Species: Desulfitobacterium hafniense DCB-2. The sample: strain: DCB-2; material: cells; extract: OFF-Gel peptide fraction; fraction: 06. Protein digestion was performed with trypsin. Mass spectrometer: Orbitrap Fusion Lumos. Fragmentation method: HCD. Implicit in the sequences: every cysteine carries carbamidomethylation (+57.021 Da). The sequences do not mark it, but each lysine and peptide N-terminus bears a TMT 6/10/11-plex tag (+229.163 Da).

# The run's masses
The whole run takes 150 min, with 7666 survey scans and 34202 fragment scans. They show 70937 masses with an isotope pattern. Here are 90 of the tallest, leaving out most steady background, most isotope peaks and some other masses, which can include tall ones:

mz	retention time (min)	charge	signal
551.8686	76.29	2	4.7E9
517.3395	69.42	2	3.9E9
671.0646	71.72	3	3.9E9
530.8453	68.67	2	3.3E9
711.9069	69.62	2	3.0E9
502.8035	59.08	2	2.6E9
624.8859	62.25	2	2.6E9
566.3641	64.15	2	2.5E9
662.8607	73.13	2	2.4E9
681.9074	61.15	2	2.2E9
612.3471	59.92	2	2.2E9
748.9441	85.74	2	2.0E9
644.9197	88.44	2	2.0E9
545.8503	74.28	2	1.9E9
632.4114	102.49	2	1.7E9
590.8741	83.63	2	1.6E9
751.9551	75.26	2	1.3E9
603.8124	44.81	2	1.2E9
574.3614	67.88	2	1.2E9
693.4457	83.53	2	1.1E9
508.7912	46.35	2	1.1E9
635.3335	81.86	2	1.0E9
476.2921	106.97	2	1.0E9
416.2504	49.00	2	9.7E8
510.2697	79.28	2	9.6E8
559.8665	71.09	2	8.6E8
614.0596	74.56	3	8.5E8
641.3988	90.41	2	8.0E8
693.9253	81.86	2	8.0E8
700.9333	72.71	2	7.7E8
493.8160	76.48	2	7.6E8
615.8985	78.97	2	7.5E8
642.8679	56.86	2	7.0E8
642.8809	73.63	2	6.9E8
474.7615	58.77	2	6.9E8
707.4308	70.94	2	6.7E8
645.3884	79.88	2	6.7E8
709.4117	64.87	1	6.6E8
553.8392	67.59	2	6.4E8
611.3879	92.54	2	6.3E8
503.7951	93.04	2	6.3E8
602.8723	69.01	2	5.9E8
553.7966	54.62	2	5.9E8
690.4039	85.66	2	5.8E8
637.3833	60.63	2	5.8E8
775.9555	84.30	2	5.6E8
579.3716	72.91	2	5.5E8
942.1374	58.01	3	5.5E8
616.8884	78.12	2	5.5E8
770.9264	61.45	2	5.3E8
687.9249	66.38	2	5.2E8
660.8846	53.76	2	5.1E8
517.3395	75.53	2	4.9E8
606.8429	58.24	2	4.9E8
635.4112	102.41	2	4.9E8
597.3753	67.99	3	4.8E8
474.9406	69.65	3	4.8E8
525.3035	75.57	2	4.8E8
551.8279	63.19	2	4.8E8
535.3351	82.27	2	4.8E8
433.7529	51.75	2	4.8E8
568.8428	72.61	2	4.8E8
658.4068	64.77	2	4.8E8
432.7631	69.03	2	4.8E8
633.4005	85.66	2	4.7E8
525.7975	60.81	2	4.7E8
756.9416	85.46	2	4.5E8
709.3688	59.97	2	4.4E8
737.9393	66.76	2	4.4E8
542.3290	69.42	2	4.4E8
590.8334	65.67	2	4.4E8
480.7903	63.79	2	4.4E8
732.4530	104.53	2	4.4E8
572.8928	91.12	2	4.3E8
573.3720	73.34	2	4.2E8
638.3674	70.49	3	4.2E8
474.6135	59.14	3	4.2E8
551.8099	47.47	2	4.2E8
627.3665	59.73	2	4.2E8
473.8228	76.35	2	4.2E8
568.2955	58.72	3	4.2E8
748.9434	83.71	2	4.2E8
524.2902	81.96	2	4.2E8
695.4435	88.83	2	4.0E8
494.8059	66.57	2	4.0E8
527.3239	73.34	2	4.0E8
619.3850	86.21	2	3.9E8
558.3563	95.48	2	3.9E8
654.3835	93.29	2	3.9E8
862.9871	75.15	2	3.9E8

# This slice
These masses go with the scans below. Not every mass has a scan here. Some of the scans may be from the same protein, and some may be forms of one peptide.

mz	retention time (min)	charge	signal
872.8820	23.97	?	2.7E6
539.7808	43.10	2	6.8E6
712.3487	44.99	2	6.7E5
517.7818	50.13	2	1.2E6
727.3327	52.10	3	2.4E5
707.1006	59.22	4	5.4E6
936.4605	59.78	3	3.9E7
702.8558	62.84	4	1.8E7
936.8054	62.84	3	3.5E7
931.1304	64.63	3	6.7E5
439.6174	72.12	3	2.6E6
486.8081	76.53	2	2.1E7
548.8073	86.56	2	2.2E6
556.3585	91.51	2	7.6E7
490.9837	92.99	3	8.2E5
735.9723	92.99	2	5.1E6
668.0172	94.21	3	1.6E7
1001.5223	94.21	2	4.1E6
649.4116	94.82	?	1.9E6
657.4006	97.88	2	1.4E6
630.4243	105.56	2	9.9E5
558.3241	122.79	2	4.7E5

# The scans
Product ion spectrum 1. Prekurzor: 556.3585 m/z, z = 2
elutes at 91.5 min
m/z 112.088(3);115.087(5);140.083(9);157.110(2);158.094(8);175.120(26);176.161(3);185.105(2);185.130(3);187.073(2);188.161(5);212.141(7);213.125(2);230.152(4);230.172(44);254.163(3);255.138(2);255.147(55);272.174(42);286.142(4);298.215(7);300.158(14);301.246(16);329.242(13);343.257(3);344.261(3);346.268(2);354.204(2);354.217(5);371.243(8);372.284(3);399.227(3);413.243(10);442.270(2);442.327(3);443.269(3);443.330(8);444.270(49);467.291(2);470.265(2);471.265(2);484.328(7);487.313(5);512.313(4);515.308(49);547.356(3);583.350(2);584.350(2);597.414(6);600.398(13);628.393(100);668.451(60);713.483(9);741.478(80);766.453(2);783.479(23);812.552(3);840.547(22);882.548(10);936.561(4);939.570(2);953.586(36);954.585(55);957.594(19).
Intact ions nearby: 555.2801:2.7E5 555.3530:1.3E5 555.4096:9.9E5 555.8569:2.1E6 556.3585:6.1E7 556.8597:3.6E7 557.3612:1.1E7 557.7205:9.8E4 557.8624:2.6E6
Best hit: VDALLVPR, probability 0.99
Fragment assignments: y1 +R = 175.120, y2 +P = 272.174, y3 +V = 371.243, y4 +L = 484.328, y5 +L = 597.414, y6 +A = 668.451, y7 +D = 783.479, b1 +V = 329.242, b2 +D = 444.270, b3 +A = 515.308, b4 +L = 628.393, b5 +L = 741.478, b6 +V = 840.547, y1-H2O = 157.110, y1-NH3 = 158.094, y2-H2O = 254.163, y2-NH3 = 255.147, y3-NH3 = 354.217, y7-NH3 = 766.453, a1 = 301.246, a3 = 487.313, a4 = 600.398, a5 = 713.483, a6 = 812.552, precursor-H2O^2+ = 547.356, internal AL = 185.130, internal DA = 187.073, internal ALL = 298.215, internal DAL = 300.158, internal DALL = 413.243, imm(R-NH3) = 112.088, intact tag = 230.172

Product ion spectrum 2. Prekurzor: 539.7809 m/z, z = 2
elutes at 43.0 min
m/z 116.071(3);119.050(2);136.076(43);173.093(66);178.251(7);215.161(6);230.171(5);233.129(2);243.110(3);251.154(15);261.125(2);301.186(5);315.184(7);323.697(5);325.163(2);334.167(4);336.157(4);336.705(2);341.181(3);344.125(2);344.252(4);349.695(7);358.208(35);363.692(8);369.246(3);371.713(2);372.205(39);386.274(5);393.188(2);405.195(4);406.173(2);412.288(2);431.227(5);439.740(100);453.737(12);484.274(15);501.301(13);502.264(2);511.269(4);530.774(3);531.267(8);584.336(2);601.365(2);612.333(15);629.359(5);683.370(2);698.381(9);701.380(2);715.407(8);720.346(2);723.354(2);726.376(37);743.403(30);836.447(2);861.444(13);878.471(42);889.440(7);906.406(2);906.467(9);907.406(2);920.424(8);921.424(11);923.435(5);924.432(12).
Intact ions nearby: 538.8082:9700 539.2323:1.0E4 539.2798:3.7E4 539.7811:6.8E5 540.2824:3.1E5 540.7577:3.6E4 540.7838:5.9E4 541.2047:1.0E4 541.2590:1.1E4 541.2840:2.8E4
Best hit: RDQNYPG, probability 0.99
Fragment assignments: y2 +PG = 173.093, y3 +Y = 336.157, b1 +R = 386.274, b2 +D = 501.301, b3 +Q = 629.359, b4 +N = 743.403, b4^2+ = 372.205, b5 +Y = 906.467, b5^2+ = 453.737, b6^2+ +P = 502.264, b2-NH3 = 484.274, b3-NH3 = 612.333, b4-NH3 = 726.376, b4-NH3^2+ = 363.692, b5-NH3 = 889.440, a3 = 601.365, a4 = 715.407, a5 = 878.471, precursor-H2O^2+ = 530.774, precursor-NH3^2+ = 531.267, internal YP-CO = 233.129, internal QN = 243.110, internal YP = 261.125, internal QNY = 406.173, imm(Y) = 136.076, intact tag = 230.171

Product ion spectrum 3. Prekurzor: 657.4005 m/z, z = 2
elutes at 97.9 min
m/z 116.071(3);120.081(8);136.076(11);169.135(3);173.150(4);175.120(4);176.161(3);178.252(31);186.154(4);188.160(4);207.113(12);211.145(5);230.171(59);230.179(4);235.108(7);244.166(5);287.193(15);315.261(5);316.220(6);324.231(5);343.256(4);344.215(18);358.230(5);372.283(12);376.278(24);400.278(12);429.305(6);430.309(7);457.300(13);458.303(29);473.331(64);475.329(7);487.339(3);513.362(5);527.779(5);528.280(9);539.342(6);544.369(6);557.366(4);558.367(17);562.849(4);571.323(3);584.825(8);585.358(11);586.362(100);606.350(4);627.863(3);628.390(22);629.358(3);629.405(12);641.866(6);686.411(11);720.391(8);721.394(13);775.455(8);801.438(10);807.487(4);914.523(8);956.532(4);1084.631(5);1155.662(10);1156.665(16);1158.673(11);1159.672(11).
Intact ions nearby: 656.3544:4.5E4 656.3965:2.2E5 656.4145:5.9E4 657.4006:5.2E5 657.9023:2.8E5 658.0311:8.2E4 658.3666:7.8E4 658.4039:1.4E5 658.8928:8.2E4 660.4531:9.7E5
Best hit: GIIDFYK, probability 0.99
Fragment assignments: y1 +K = 376.278, y2 +Y = 539.342, y3 +F = 686.411, y4 +D = 801.438, y5 +I = 914.523, b1 +G = 287.193, b2 +I = 400.278, b3 +I = 513.362, b4 +D = 628.390, b5 +F = 775.455, a2 = 372.283, imm(F) = 120.081, imm(Y) = 136.076, intact tag = 230.171

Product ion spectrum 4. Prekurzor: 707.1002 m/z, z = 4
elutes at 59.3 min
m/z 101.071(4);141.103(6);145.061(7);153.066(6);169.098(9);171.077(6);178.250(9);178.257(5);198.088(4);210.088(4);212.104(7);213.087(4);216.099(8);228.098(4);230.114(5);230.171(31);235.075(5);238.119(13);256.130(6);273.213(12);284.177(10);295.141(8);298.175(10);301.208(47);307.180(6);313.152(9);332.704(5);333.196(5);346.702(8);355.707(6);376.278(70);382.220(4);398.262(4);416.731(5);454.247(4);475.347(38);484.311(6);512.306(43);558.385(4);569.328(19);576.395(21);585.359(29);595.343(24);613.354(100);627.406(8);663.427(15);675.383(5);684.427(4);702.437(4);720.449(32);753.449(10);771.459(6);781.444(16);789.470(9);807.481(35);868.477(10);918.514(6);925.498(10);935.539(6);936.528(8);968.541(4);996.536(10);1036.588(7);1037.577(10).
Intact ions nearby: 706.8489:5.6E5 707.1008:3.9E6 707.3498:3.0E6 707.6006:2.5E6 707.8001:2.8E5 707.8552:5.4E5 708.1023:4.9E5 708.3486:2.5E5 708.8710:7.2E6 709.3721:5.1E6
Best hit: APNTPASGAN(+0.98)GDGSM(+15.99)SQTQSGSTVK, probability 0.80 or APNTPASGANGDGSM(+15.99)SQ(+0.98)TQSGSTVK, probability 0.10 or APNTPASGANGDGSM(+15.99)SQTQ(+0.98)SGSTVK, probability 0.05
Localization is not certain.
Fragment assignments for the first candidate: y1 +K = 376.278, y2 +V = 475.347, y3 +T = 576.395, y4 +S = 663.427, y5 +G = 720.449, y6 +S = 807.481, y7 +Q = 935.539, y8 +T = 1036.588, b1 +A = 301.208, b2 +P = 398.262, b3 +N = 512.306, b4 +T = 613.354, b6 +PA = 781.444, b7 +S = 868.477, b8 +G = 925.498, b9 +A = 996.536, y3-H2O = 558.385, y5-H2O = 702.437, y6-H2O = 789.470, y7-NH3 = 918.514, b4-H2O = 595.343, a1 = 273.213, a3 = 484.311, a4 = 585.359, a6 = 753.449, a9 = 968.541, internal PA-CO = 141.103, internal SG = 145.061, internal PA = 169.098, internal NT-H2O = 198.088, internal PN = 212.104, internal NT = 216.099, internal QT = 230.114, internal SM(+15.99) = 235.075, internal PAS-H2O = 238.119, internal PAS = 256.130, internal PNT-H2O = 295.141, internal PNT = 313.152, imm(Q) = 101.071, intact tag = 230.171

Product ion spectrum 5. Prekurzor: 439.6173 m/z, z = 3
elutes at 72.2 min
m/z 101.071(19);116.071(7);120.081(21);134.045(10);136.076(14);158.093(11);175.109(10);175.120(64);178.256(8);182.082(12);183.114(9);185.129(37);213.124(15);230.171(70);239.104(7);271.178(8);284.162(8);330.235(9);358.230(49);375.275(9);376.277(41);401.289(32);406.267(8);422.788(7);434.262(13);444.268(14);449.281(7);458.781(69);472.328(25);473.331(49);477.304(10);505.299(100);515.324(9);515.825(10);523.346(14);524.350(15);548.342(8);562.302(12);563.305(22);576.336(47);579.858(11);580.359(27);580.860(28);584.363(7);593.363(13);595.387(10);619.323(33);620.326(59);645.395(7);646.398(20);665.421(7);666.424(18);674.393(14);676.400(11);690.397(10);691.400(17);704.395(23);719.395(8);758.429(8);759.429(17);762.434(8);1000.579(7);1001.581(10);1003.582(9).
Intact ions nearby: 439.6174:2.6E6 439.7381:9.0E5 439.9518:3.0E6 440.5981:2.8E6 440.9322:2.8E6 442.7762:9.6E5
Best hit: VDKDILR, probability 0.85
Fragment assignments: y1 +R = 175.120, y3 +IL = 401.289, b2 +VD = 444.268, b4^2+ +KD = 458.781, b5^2+ +I = 515.324, y1-NH3 = 158.093, y2-NH3 = 271.178, intact tag = 230.171, b5^2+ isotope = 515.825

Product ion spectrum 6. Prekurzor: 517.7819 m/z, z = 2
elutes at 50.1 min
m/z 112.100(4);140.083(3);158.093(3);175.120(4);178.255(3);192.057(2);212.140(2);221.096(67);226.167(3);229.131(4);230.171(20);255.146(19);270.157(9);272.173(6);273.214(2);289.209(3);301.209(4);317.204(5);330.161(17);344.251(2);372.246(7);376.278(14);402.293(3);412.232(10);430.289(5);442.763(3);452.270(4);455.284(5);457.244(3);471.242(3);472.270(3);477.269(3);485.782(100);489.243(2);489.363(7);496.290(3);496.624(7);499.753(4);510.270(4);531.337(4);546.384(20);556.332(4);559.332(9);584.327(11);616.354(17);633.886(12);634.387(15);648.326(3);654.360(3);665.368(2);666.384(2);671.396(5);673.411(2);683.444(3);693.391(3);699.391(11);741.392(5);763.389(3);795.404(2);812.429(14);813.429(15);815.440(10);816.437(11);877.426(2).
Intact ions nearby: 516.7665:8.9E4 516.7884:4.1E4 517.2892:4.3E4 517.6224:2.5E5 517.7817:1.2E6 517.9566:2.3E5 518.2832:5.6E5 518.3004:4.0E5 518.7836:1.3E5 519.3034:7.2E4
Best hit: SLEGM(+15.99)PR, probability 0.90
Fragment assignments: y1 +R = 175.120, y2 +P = 272.173, b1 +S = 317.204, b2 +L = 430.289, b3 +E = 559.332, b4 +G = 616.354, b5 +M(+15.99) = 763.389, y1-NH3 = 158.093, y2-NH3 = 255.146, y4-CH4SO = 412.232, y6-CH4SO = 654.360, b5-CH4SO = 699.391, a1 = 289.209, a2 = 402.293, a3 = 531.337, precursor-CH4SO^2+ = 485.782, intact tag = 230.171

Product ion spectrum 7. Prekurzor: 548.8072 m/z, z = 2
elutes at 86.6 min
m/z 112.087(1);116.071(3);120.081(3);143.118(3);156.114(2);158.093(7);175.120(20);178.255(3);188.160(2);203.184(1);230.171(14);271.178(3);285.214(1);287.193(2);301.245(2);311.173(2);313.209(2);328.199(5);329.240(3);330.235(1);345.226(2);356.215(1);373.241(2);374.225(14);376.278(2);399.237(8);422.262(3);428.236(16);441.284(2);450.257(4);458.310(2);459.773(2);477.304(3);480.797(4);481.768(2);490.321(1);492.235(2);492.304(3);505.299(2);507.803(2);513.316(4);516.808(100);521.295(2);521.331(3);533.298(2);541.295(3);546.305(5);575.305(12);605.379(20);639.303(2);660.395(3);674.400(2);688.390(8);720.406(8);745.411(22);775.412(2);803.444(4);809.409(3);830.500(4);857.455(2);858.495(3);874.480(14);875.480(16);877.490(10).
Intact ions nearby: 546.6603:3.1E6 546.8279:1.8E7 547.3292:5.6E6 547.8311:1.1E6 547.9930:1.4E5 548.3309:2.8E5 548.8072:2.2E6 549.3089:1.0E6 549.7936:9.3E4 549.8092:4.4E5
Best hit: M(+15.99)DFLGLR, probability 0.99
Fragment assignments: y1 +R = 175.120, y3 +GL = 345.226, y4 +L = 458.310, y5 +F = 605.379, y6 +D = 720.406, b2 +M(+15.99)D = 492.235, b3 +F = 639.303, b5 +LG = 809.409, y1-NH3 = 158.093, y2-NH3 = 271.178, y3-NH3 = 328.199, y4-NH3 = 441.284, b2-CH4SO = 428.236, b3-CH4SO = 575.305, b4-CH4SO = 688.390, b5-CH4SO = 745.411, b6-CH4SO = 858.495, precursor-CH4SO^2+ = 516.808, imm(R-NH3) = 112.087, imm(F) = 120.081, intact tag = 230.171

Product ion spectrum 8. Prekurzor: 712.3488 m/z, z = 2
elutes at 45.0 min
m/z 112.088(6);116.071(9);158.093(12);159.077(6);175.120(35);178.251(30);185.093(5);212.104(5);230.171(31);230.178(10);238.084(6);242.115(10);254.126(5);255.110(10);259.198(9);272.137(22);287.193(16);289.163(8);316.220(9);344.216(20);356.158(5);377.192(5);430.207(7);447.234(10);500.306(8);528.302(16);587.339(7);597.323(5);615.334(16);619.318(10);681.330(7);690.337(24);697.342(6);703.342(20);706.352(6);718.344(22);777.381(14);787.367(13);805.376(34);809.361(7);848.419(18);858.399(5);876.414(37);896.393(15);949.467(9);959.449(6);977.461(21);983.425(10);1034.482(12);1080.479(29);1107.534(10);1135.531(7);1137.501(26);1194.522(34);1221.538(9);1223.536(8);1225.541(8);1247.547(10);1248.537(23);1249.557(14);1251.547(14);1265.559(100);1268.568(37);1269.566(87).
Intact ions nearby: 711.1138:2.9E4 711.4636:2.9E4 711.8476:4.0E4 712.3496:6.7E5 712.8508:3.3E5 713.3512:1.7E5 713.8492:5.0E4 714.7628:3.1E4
Best hit: GPSSCSATGTNR, probability 0.99
Fragment assignments: y1 +R = 175.120, y2 +N = 289.163, y4 +GT = 447.234, y6 +AT = 619.318, y7 +S = 706.352, y11 = 1137.501, b1 +G = 287.193, b5 = 718.344, b6 +S = 805.376, b7 +A = 876.414, b8 +T = 977.461, b9 +G = 1034.482, b10 +T = 1135.531, y1-NH3 = 158.093, y2-NH3 = 272.137, y4-NH3 = 430.207, b6-H2O = 787.367, b7-H2O = 858.399, b8-H2O = 959.449, a1 = 259.198, a6 = 777.381, a7 = 848.419, a8 = 949.467, a10 = 1107.534, precursor-H2O^2+ = 703.342, imm(R-NH3) = 112.088, intact tag = 230.171

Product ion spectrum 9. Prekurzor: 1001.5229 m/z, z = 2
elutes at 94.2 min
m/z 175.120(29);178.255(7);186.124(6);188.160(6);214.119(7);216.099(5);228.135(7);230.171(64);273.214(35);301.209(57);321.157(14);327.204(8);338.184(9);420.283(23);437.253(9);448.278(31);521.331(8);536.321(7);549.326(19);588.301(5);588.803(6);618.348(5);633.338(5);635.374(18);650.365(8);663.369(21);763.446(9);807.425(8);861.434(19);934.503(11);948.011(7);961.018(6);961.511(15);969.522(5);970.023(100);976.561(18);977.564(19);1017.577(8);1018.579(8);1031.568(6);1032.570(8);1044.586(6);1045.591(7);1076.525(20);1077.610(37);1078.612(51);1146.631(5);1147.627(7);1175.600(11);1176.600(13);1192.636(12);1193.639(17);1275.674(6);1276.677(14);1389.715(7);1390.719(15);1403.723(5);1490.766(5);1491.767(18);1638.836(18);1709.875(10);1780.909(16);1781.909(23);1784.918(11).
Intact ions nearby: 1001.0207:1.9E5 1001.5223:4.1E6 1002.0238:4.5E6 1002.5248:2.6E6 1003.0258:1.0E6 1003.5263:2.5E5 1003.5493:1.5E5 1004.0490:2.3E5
Best hit: AFTNM(+15.99)DTNVINVVYR, probability 0.99
Fragment assignments: y1 +R = 175.120, y2 +Y = 338.184, y3 +V = 437.253, y4 +V = 536.321, y5 +N = 650.365, y6 +I = 763.446, y8 +NV = 976.561, y9 +T = 1077.610, y10 +D = 1192.636, b1 +A = 301.209, b2 +F = 448.278, b3 +T = 549.326, b4 +N = 663.369, y2-NH3 = 321.157, y5-NH3 = 633.338, y10-NH3 = 1175.600, y11-CH4SO = 1275.674, y12-CH4SO = 1389.715, y13-CH4SO = 1490.766, b6-CH4SO = 861.434, b8-CH4SO = 1076.525, a1 = 273.214, a2 = 420.283, a3 = 521.331, a4 = 635.374, precursor-CH4SO^2+ = 969.522, internal NVI = 327.204, intact tag = 230.171, y8 isotope = 977.564, y10-NH3 isotope = 1176.600, y10 isotope = 1193.639

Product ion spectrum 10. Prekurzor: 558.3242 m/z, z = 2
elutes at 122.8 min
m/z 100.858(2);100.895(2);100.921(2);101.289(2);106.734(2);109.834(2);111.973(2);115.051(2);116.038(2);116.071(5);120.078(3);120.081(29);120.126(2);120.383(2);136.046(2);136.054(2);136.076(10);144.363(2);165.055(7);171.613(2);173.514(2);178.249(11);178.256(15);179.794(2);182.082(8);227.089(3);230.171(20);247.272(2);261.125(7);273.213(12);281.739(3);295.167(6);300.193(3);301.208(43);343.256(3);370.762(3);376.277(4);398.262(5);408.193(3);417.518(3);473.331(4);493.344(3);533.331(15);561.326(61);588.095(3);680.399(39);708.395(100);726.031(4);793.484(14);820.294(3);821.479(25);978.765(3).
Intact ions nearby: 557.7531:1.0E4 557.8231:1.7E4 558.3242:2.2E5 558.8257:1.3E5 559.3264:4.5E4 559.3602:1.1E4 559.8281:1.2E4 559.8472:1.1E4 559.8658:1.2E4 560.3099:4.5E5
Best hit: APYFLIY, probability 0.98
Fragment assignments: y1 +Y = 182.082, y2 +I = 295.167, b1 +A = 301.208, b2 +P = 398.262, b3 +Y = 561.326, b4 +F = 708.395, b5 +L = 821.479, a1 = 273.213, a3 = 533.331, a4 = 680.399, a5 = 793.484, internal PY = 261.125, internal PYF = 408.193, imm(F) = 120.081, imm(Y) = 136.076, intact tag = 230.171

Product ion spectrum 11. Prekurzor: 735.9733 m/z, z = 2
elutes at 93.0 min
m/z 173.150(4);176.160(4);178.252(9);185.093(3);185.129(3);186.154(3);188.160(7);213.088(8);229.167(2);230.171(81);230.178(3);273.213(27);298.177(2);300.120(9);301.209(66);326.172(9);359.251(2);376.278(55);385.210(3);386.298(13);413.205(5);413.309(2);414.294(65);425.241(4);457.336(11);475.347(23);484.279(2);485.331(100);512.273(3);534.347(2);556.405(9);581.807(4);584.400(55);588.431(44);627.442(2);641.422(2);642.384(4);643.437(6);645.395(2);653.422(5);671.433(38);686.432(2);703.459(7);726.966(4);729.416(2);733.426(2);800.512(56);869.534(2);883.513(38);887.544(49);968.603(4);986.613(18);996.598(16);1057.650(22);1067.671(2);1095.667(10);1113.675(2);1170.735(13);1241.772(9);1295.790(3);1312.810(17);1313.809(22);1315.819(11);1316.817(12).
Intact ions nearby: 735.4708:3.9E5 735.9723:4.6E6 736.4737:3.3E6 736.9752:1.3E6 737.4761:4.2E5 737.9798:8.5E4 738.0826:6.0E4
Best hit: ALAVSPDLVK, probability 0.99
Fragment assignments: y1 +K = 376.278, y2 +V = 475.347, y3 +L = 588.431, y4 +D = 703.459, y5 +P = 800.512, y6 +S = 887.544, y7 +V = 986.613, y8 +A = 1057.650, y9 +L = 1170.735, b1 +A = 301.209, b2 +L = 414.294, b3 +A = 485.331, b4 +V = 584.400, b5 +S = 671.433, b7 +PD = 883.513, b8 +L = 996.598, b9 +V = 1095.667, y1-NH3 = 359.251, y4-NH3 = 686.432, y6-H2O = 869.534, y7-H2O = 968.603, b5-H2O = 653.422, a1 = 273.213, a2 = 386.298, a3 = 457.336, a4 = 556.405, a5 = 643.437, a9 = 1067.671, precursor-H2O^2+ = 726.966, internal SP = 185.093, internal LA = 185.129, internal PD = 213.088, internal SPD = 300.120, internal PDL = 326.172, internal SPDL = 413.205, internal PDLV = 425.241, intact tag = 230.171

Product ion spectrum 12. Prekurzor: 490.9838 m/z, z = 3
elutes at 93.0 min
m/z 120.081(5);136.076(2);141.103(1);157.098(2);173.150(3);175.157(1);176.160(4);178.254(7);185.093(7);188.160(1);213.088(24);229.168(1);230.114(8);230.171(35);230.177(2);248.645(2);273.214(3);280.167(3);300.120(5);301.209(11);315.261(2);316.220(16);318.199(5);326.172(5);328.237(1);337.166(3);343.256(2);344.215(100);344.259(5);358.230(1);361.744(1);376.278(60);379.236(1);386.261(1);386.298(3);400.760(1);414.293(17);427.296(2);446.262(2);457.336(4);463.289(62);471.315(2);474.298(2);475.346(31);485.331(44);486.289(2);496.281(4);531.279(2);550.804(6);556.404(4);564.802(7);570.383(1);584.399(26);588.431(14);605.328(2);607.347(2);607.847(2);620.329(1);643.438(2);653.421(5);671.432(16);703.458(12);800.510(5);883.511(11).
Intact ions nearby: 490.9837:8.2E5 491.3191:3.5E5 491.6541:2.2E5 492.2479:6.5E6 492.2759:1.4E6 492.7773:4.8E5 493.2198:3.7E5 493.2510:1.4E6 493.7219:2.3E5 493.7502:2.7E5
The same neutral mass as scan 11, in a different charge state and at about the same time. The peaks in common include scan 11's b4, b5, b7, y1, y2, y3, y4 and y5.
Best hit: ALAVSPDLVK, probability 0.99
Fragment assignments: y1 +K = 376.278, y2 +V = 475.346, y3 +L = 588.431, y4 +D = 703.458, y5 +P = 800.510, y5^2+ = 400.760, b1 +A = 301.209, b2 +L = 414.293, b3 +A = 485.331, b4 +V = 584.399, b5 +S = 671.432, b7 +PD = 883.511, b5-H2O = 653.421, a1 = 273.214, a2 = 386.298, a3 = 457.336, a4 = 556.404, a5 = 643.438, internal SP-CO = 157.098, internal SP = 185.093, internal PD = 213.088, internal SPD = 300.120, internal PDL = 326.172, intact tag = 230.171

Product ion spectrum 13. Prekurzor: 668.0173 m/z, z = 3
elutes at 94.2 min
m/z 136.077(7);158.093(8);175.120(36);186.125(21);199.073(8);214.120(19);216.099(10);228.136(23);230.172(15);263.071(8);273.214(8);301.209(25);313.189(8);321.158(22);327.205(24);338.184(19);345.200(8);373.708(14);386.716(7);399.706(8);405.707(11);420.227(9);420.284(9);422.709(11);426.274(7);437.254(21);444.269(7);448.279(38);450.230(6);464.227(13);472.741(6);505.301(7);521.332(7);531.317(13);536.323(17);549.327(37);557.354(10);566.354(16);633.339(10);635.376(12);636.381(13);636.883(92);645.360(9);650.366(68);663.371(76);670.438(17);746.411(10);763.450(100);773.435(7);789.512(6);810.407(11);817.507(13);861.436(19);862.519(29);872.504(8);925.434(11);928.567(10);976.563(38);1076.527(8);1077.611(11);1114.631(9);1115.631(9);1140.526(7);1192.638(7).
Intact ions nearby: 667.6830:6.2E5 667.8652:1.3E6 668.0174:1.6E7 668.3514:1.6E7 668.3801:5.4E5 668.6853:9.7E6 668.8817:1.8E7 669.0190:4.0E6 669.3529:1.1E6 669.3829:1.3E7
The same neutral mass as scan 9, in a different charge state and at about the same time. The peaks in common include scan 9's y2, y3, y4, y5, y6, y8, y9 and y10.
Best hit: AFTNM(+15.99)DTNVINVVYR, probability 0.99
Fragment assignments: y1 +R = 175.120, y2 +Y = 338.184, y3 +V = 437.254, y4 +V = 536.323, y5 +N = 650.366, y6 +I = 763.450, y7 +V = 862.519, y8 +N = 976.563, y9 +T = 1077.611, y10 +D = 1192.638, b1 +A = 301.209, b2 +F = 448.279, b3 +T = 549.327, b4 +N = 663.371, b5 +M(+15.99) = 810.407, b6 +D = 925.434, b8 +TN = 1140.526, y1-NH3 = 158.093, y2-NH3 = 321.158, y3-NH3 = 420.227, y5-NH3 = 633.339, b3-H2O = 531.317, b4-H2O = 645.360, b5-CH4SO = 746.411, b6-CH4SO = 861.436, b8-CH4SO = 1076.527, a1 = 273.214, a2 = 420.284, a3 = 521.332, a4 = 635.376, internal NV-CO = 186.125, internal NV = 214.120, internal TN = 216.099, internal IN = 228.136, internal M(+15.99)D = 263.071, internal NVV = 313.189, internal NVI = 327.205, internal VINV = 426.274, imm(Y) = 136.077, intact tag = 230.172

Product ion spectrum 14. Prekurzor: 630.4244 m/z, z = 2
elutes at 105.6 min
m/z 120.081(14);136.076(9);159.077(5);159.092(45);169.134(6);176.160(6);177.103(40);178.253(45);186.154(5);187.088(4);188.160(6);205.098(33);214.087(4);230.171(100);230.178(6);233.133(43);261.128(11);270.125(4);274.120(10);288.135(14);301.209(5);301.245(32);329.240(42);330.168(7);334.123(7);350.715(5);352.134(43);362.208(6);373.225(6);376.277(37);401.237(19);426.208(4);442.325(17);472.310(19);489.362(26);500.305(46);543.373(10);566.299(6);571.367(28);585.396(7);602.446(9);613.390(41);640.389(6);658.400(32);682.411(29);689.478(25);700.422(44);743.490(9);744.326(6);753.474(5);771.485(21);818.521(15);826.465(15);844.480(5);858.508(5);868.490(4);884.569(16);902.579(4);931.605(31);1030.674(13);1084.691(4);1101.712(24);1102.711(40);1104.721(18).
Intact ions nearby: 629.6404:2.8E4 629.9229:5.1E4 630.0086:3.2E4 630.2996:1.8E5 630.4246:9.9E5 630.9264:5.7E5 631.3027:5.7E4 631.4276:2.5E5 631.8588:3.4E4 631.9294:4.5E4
Best hit: VLESLLK, probability 0.99
Fragment assignments: y1 +K = 376.277, y2 +L = 489.362, y3 +L = 602.446, y4 +S = 689.478, y5 +E = 818.521, y6 +L = 931.605, b1 +V = 329.240, b2 +L = 442.325, b3 +E = 571.367, b4 +S = 658.400, b5 +L = 771.485, b6 +L = 884.569, b4-H2O = 640.389, b5-H2O = 753.474, a1 = 301.245, a3 = 543.373, a5 = 743.490, internal LES = 330.168, intact tag = 230.171

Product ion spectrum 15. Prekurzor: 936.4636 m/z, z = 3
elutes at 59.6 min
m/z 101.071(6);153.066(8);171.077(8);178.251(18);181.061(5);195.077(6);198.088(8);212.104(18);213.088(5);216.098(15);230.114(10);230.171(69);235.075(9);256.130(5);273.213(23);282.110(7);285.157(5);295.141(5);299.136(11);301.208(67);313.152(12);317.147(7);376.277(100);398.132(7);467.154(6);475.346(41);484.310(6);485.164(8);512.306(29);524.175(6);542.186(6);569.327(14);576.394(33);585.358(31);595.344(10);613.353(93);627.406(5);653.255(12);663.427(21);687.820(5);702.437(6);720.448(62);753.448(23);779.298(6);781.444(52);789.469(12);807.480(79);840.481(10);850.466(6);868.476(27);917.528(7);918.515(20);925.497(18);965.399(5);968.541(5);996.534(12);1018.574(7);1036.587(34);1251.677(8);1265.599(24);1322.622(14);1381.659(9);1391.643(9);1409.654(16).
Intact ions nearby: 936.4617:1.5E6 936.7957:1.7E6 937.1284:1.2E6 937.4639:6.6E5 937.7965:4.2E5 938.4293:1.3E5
Best hit: APNTPASGAN(-17.03)GDGSM(+15.99)SQTQSGSTVK, probability 0.70
Fragment assignments: y1 +K = 376.277, y2 +V = 475.346, y3 +T = 576.394, y4 +S = 663.427, y5 +G = 720.448, y6 +S = 807.480, y8 +TQ = 1036.587, y10 +SQ = 1251.677, b1 +A = 301.208, b3 +PN = 512.306, b4 +T = 613.353, b6 +PA = 781.444, b7 +S = 868.476, b8 +G = 925.497, b9 +A = 996.534, b12 +N(-17.03)GD = 1265.599, b13 +G = 1322.622, b14 +S = 1409.654, y5-H2O = 702.437, y6-H2O = 789.469, y7-H2O = 917.528, y7-NH3 = 918.515, y8-H2O = 1018.574, b4-H2O = 595.344, b7-H2O = 850.466, b14-H2O = 1391.643, a1 = 273.213, a3 = 484.310, a4 = 585.358, a6 = 753.448, a7 = 840.481, a9 = 968.541, a14 = 1381.659, internal NT-H2O = 198.088, internal PN = 212.104, internal NT = 216.098, internal QT = 230.114, internal SM(+15.99) = 235.075, internal PAS = 256.130, internal PNT-H2O = 295.141, internal SQT-H2O = 299.136, internal PNT = 313.152, internal SQT = 317.147, imm(Q) = 101.071, intact tag = 230.171

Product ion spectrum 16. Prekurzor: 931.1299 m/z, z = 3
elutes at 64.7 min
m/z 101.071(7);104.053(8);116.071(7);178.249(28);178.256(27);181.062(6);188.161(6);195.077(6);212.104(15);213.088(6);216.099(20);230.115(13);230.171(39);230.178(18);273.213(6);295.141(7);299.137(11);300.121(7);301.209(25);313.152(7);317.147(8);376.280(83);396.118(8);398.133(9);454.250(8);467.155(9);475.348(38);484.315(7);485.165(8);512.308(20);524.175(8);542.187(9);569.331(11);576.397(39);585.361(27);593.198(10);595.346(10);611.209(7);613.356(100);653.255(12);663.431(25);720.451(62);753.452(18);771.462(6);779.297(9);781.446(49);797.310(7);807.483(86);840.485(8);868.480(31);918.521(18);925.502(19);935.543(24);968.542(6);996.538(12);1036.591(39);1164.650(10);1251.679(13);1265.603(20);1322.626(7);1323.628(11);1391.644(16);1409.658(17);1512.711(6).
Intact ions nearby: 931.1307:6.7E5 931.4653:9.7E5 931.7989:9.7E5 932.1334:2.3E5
Best hit: APNTPASGAN(-17.03)GDGSMSQTQSGSTVK, probability 0.70
Fragment assignments: y1 +K = 376.280, y2 +V = 475.348, y3 +T = 576.397, y4 +S = 663.431, y5 +G = 720.451, y6 +S = 807.483, y7 +Q = 935.543, y8 +T = 1036.591, y9 +Q = 1164.650, y10 +S = 1251.679, b1 +A = 301.209, b3 +PN = 512.308, b4 +T = 613.356, b6 +PA = 781.446, b7 +S = 868.480, b8 +G = 925.502, b9 +A = 996.538, b12 +N(-17.03)GD = 1265.603, b13 +G = 1322.626, b14 +S = 1409.658, y7-NH3 = 918.521, b4-H2O = 595.346, b14-H2O = 1391.644, a1 = 273.213, a3 = 484.315, a4 = 585.361, a6 = 753.452, a7 = 840.485, a9 = 968.542, internal PN = 212.104, internal NT = 216.099, internal QT = 230.115, internal PNT-H2O = 295.141, internal SQT-H2O = 299.137, internal PNT = 313.152, internal SQT = 317.147, imm(Q) = 101.071, imm(M) = 104.053, intact tag = 230.171, b13 isotope = 1323.628

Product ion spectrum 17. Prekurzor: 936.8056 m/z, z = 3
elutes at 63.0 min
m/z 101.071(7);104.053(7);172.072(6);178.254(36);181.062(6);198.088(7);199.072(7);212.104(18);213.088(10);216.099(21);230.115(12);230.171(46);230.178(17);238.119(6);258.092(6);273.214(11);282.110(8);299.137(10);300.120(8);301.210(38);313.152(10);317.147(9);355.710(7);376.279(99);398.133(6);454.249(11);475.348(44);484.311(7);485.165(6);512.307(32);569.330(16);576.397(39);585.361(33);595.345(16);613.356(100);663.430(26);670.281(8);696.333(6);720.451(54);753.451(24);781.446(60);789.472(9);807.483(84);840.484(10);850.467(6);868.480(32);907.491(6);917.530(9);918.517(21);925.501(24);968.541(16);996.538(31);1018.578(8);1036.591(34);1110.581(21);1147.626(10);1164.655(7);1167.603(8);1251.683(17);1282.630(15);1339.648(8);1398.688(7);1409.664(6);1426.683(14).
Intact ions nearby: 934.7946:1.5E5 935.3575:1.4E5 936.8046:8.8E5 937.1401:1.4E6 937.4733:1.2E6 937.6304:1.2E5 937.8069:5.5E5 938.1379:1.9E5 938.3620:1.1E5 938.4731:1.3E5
Best hit: APNTPASGANGDGSMSQTQSGSTVK, probability 0.99
Fragment assignments: y1 +K = 376.279, y2 +V = 475.348, y3 +T = 576.397, y4 +S = 663.430, y5 +G = 720.451, y6 +S = 807.483, y8 +TQ = 1036.591, y9 +Q = 1164.655, y10 +S = 1251.683, b1 +A = 301.210, b3 +PN = 512.307, b4 +T = 613.356, b6 +PA = 781.446, b7 +S = 868.480, b8 +G = 925.501, b9 +A = 996.538, b10 +N = 1110.581, b11 +G = 1167.603, b12 +D = 1282.630, b13 +G = 1339.648, b14 +S = 1426.683, y6-H2O = 789.472, y7-H2O = 917.530, y7-NH3 = 918.517, y8-H2O = 1018.578, y9-NH3 = 1147.626, b4-H2O = 595.345, b7-H2O = 850.467, b8-H2O = 907.491, b14-NH3 = 1409.664, a1 = 273.214, a3 = 484.311, a4 = 585.361, a6 = 753.451, a7 = 840.484, a9 = 968.541, a14 = 1398.688, internal NG = 172.072, internal NT-H2O = 198.088, internal PN = 212.104, internal NT = 216.099, internal QT = 230.115, internal SQT-H2O = 299.137, internal PNT = 313.152, internal SQT = 317.147, imm(Q) = 101.071, imm(M) = 104.053, intact tag = 230.171

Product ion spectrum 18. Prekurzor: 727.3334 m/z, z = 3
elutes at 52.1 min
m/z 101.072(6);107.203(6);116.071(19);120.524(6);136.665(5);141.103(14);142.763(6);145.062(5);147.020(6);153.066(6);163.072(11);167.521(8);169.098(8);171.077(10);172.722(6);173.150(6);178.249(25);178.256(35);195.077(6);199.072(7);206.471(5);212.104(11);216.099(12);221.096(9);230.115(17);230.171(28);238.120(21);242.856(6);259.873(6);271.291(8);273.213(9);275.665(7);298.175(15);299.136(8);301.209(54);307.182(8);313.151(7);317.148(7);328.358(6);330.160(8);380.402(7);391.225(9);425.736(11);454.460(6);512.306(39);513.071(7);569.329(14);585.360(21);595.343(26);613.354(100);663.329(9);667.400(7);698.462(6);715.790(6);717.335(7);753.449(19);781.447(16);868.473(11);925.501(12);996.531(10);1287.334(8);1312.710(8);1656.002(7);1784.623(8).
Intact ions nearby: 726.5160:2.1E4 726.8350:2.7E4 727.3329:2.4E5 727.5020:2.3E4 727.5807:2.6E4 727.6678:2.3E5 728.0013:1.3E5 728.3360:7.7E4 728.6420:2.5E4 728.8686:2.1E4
Relative to scan 17, the neutral mass is about 628.42 Da lighter. Recurring here: that scan's b1, b3, b4, b6, b7, b8 and b9.
Best hit: APNTPASGANGDGSM(+15.99)SQTQSG, probability 0.90
Fragment assignments: y2 +SG = 163.072, b1 +A = 301.209, b3 +PN = 512.306, b4 +T = 613.354, b6 +PA = 781.447, b7 +S = 868.473, b8 +G = 925.501, b9 +A = 996.531, y2-H2O = 145.062, b4-H2O = 595.343, a1 = 273.213, a4 = 585.360, a6 = 753.449, internal ASG = 216.099, internal SQT-H2O = 299.136, internal PNT = 313.151, internal SQT = 317.148, imm(Q) = 101.072, intact tag = 230.171

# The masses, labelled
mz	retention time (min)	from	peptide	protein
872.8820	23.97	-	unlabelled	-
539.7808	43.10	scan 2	RDQNYPG	Protease 1 (P15636) of Achromobacter lyticus, a contaminant
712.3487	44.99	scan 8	GPSSCSATGTNR	Protease 1 (P15636) of Achromobacter lyticus, a contaminant
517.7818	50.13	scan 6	SLEGM(+15.99)PR	DNA polymerase III subunit alpha (B8FTK4)
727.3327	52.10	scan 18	APNTPASGANGDGSM(+15.99)SQTQSG	Protease 1 (P15636) of Achromobacter lyticus, a contaminant
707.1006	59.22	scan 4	APNTPASGAN(+0.98)GDGSM(+15.99)SQTQSGSTVK (site uncertain)	Protease 1 (P15636) of Achromobacter lyticus, a contaminant
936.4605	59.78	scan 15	APNTPASGAN(-17.03)GDGSM(+15.99)SQTQSGSTVK (uncertain)	Protease 1 (P15636) of Achromobacter lyticus, a contaminant, if the peptide is right
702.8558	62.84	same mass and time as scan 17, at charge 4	APNTPASGANGDGSMSQTQSGSTVK	Protease 1 (P15636) of Achromobacter lyticus, a contaminant
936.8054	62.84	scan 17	APNTPASGANGDGSMSQTQSGSTVK	Protease 1 (P15636) of Achromobacter lyticus, a contaminant
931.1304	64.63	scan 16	APNTPASGAN(-17.03)GDGSMSQTQSGSTVK (uncertain)	Protease 1 (P15636) of Achromobacter lyticus, a contaminant, if the peptide is right
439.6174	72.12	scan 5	VDKDILR	DNA polymerase III subunit alpha (B8FTK4)
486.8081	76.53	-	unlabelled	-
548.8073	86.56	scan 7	M(+15.99)DFLGLR	DNA polymerase III subunit alpha (B8FTK4)
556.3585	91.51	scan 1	VDALLVPR	Dinitrogenase iron-molybdenum cofactor biosynthesis protein (B8FRA7)
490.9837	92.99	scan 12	ALAVSPDLVK	DNA polymerase III subunit alpha (B8FTK4)
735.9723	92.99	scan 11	ALAVSPDLVK	DNA polymerase III subunit alpha (B8FTK4)
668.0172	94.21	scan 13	AFTNM(+15.99)DTNVINVVYR	hpf
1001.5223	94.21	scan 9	AFTNM(+15.99)DTNVINVVYR	hpf
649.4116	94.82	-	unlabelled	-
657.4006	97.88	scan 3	GIIDFYK	DNA polymerase III subunit alpha (B8FTK4)
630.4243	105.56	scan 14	VLESLLK	DNA polymerase III subunit alpha (B8FTK4)
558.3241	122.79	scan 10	APYFLIY	Dinitrogenase iron-molybdenum cofactor biosynthesis protein (B8FRA7)

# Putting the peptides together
- Scans 1 and 10: 2 peptides of Dinitrogenase iron-molybdenum cofactor biosynthesis protein (Dhaf_1982, B8FRA7). These scans cover residues 23-29 and 63-70 of its 122 residues.
- Scans 2, 4, 8, 17 and 18: 4 peptides of Protease 1 (P15636, Achromobacter lyticus), a common contaminant. These scans cover residues 287-311, 342-348 and 417-428 of its 653 residues. Scans 15 and 16 may belong here too.
- Scans 3, 5, 6, 7, 11, 12 and 14: 6 peptides of DNA polymerase III subunit alpha (Dhaf_2410, B8FTK4). These scans cover residues 46-52, 119-125, 469-478, 495-501, 549-555 and 871-877 of its 1190 residues.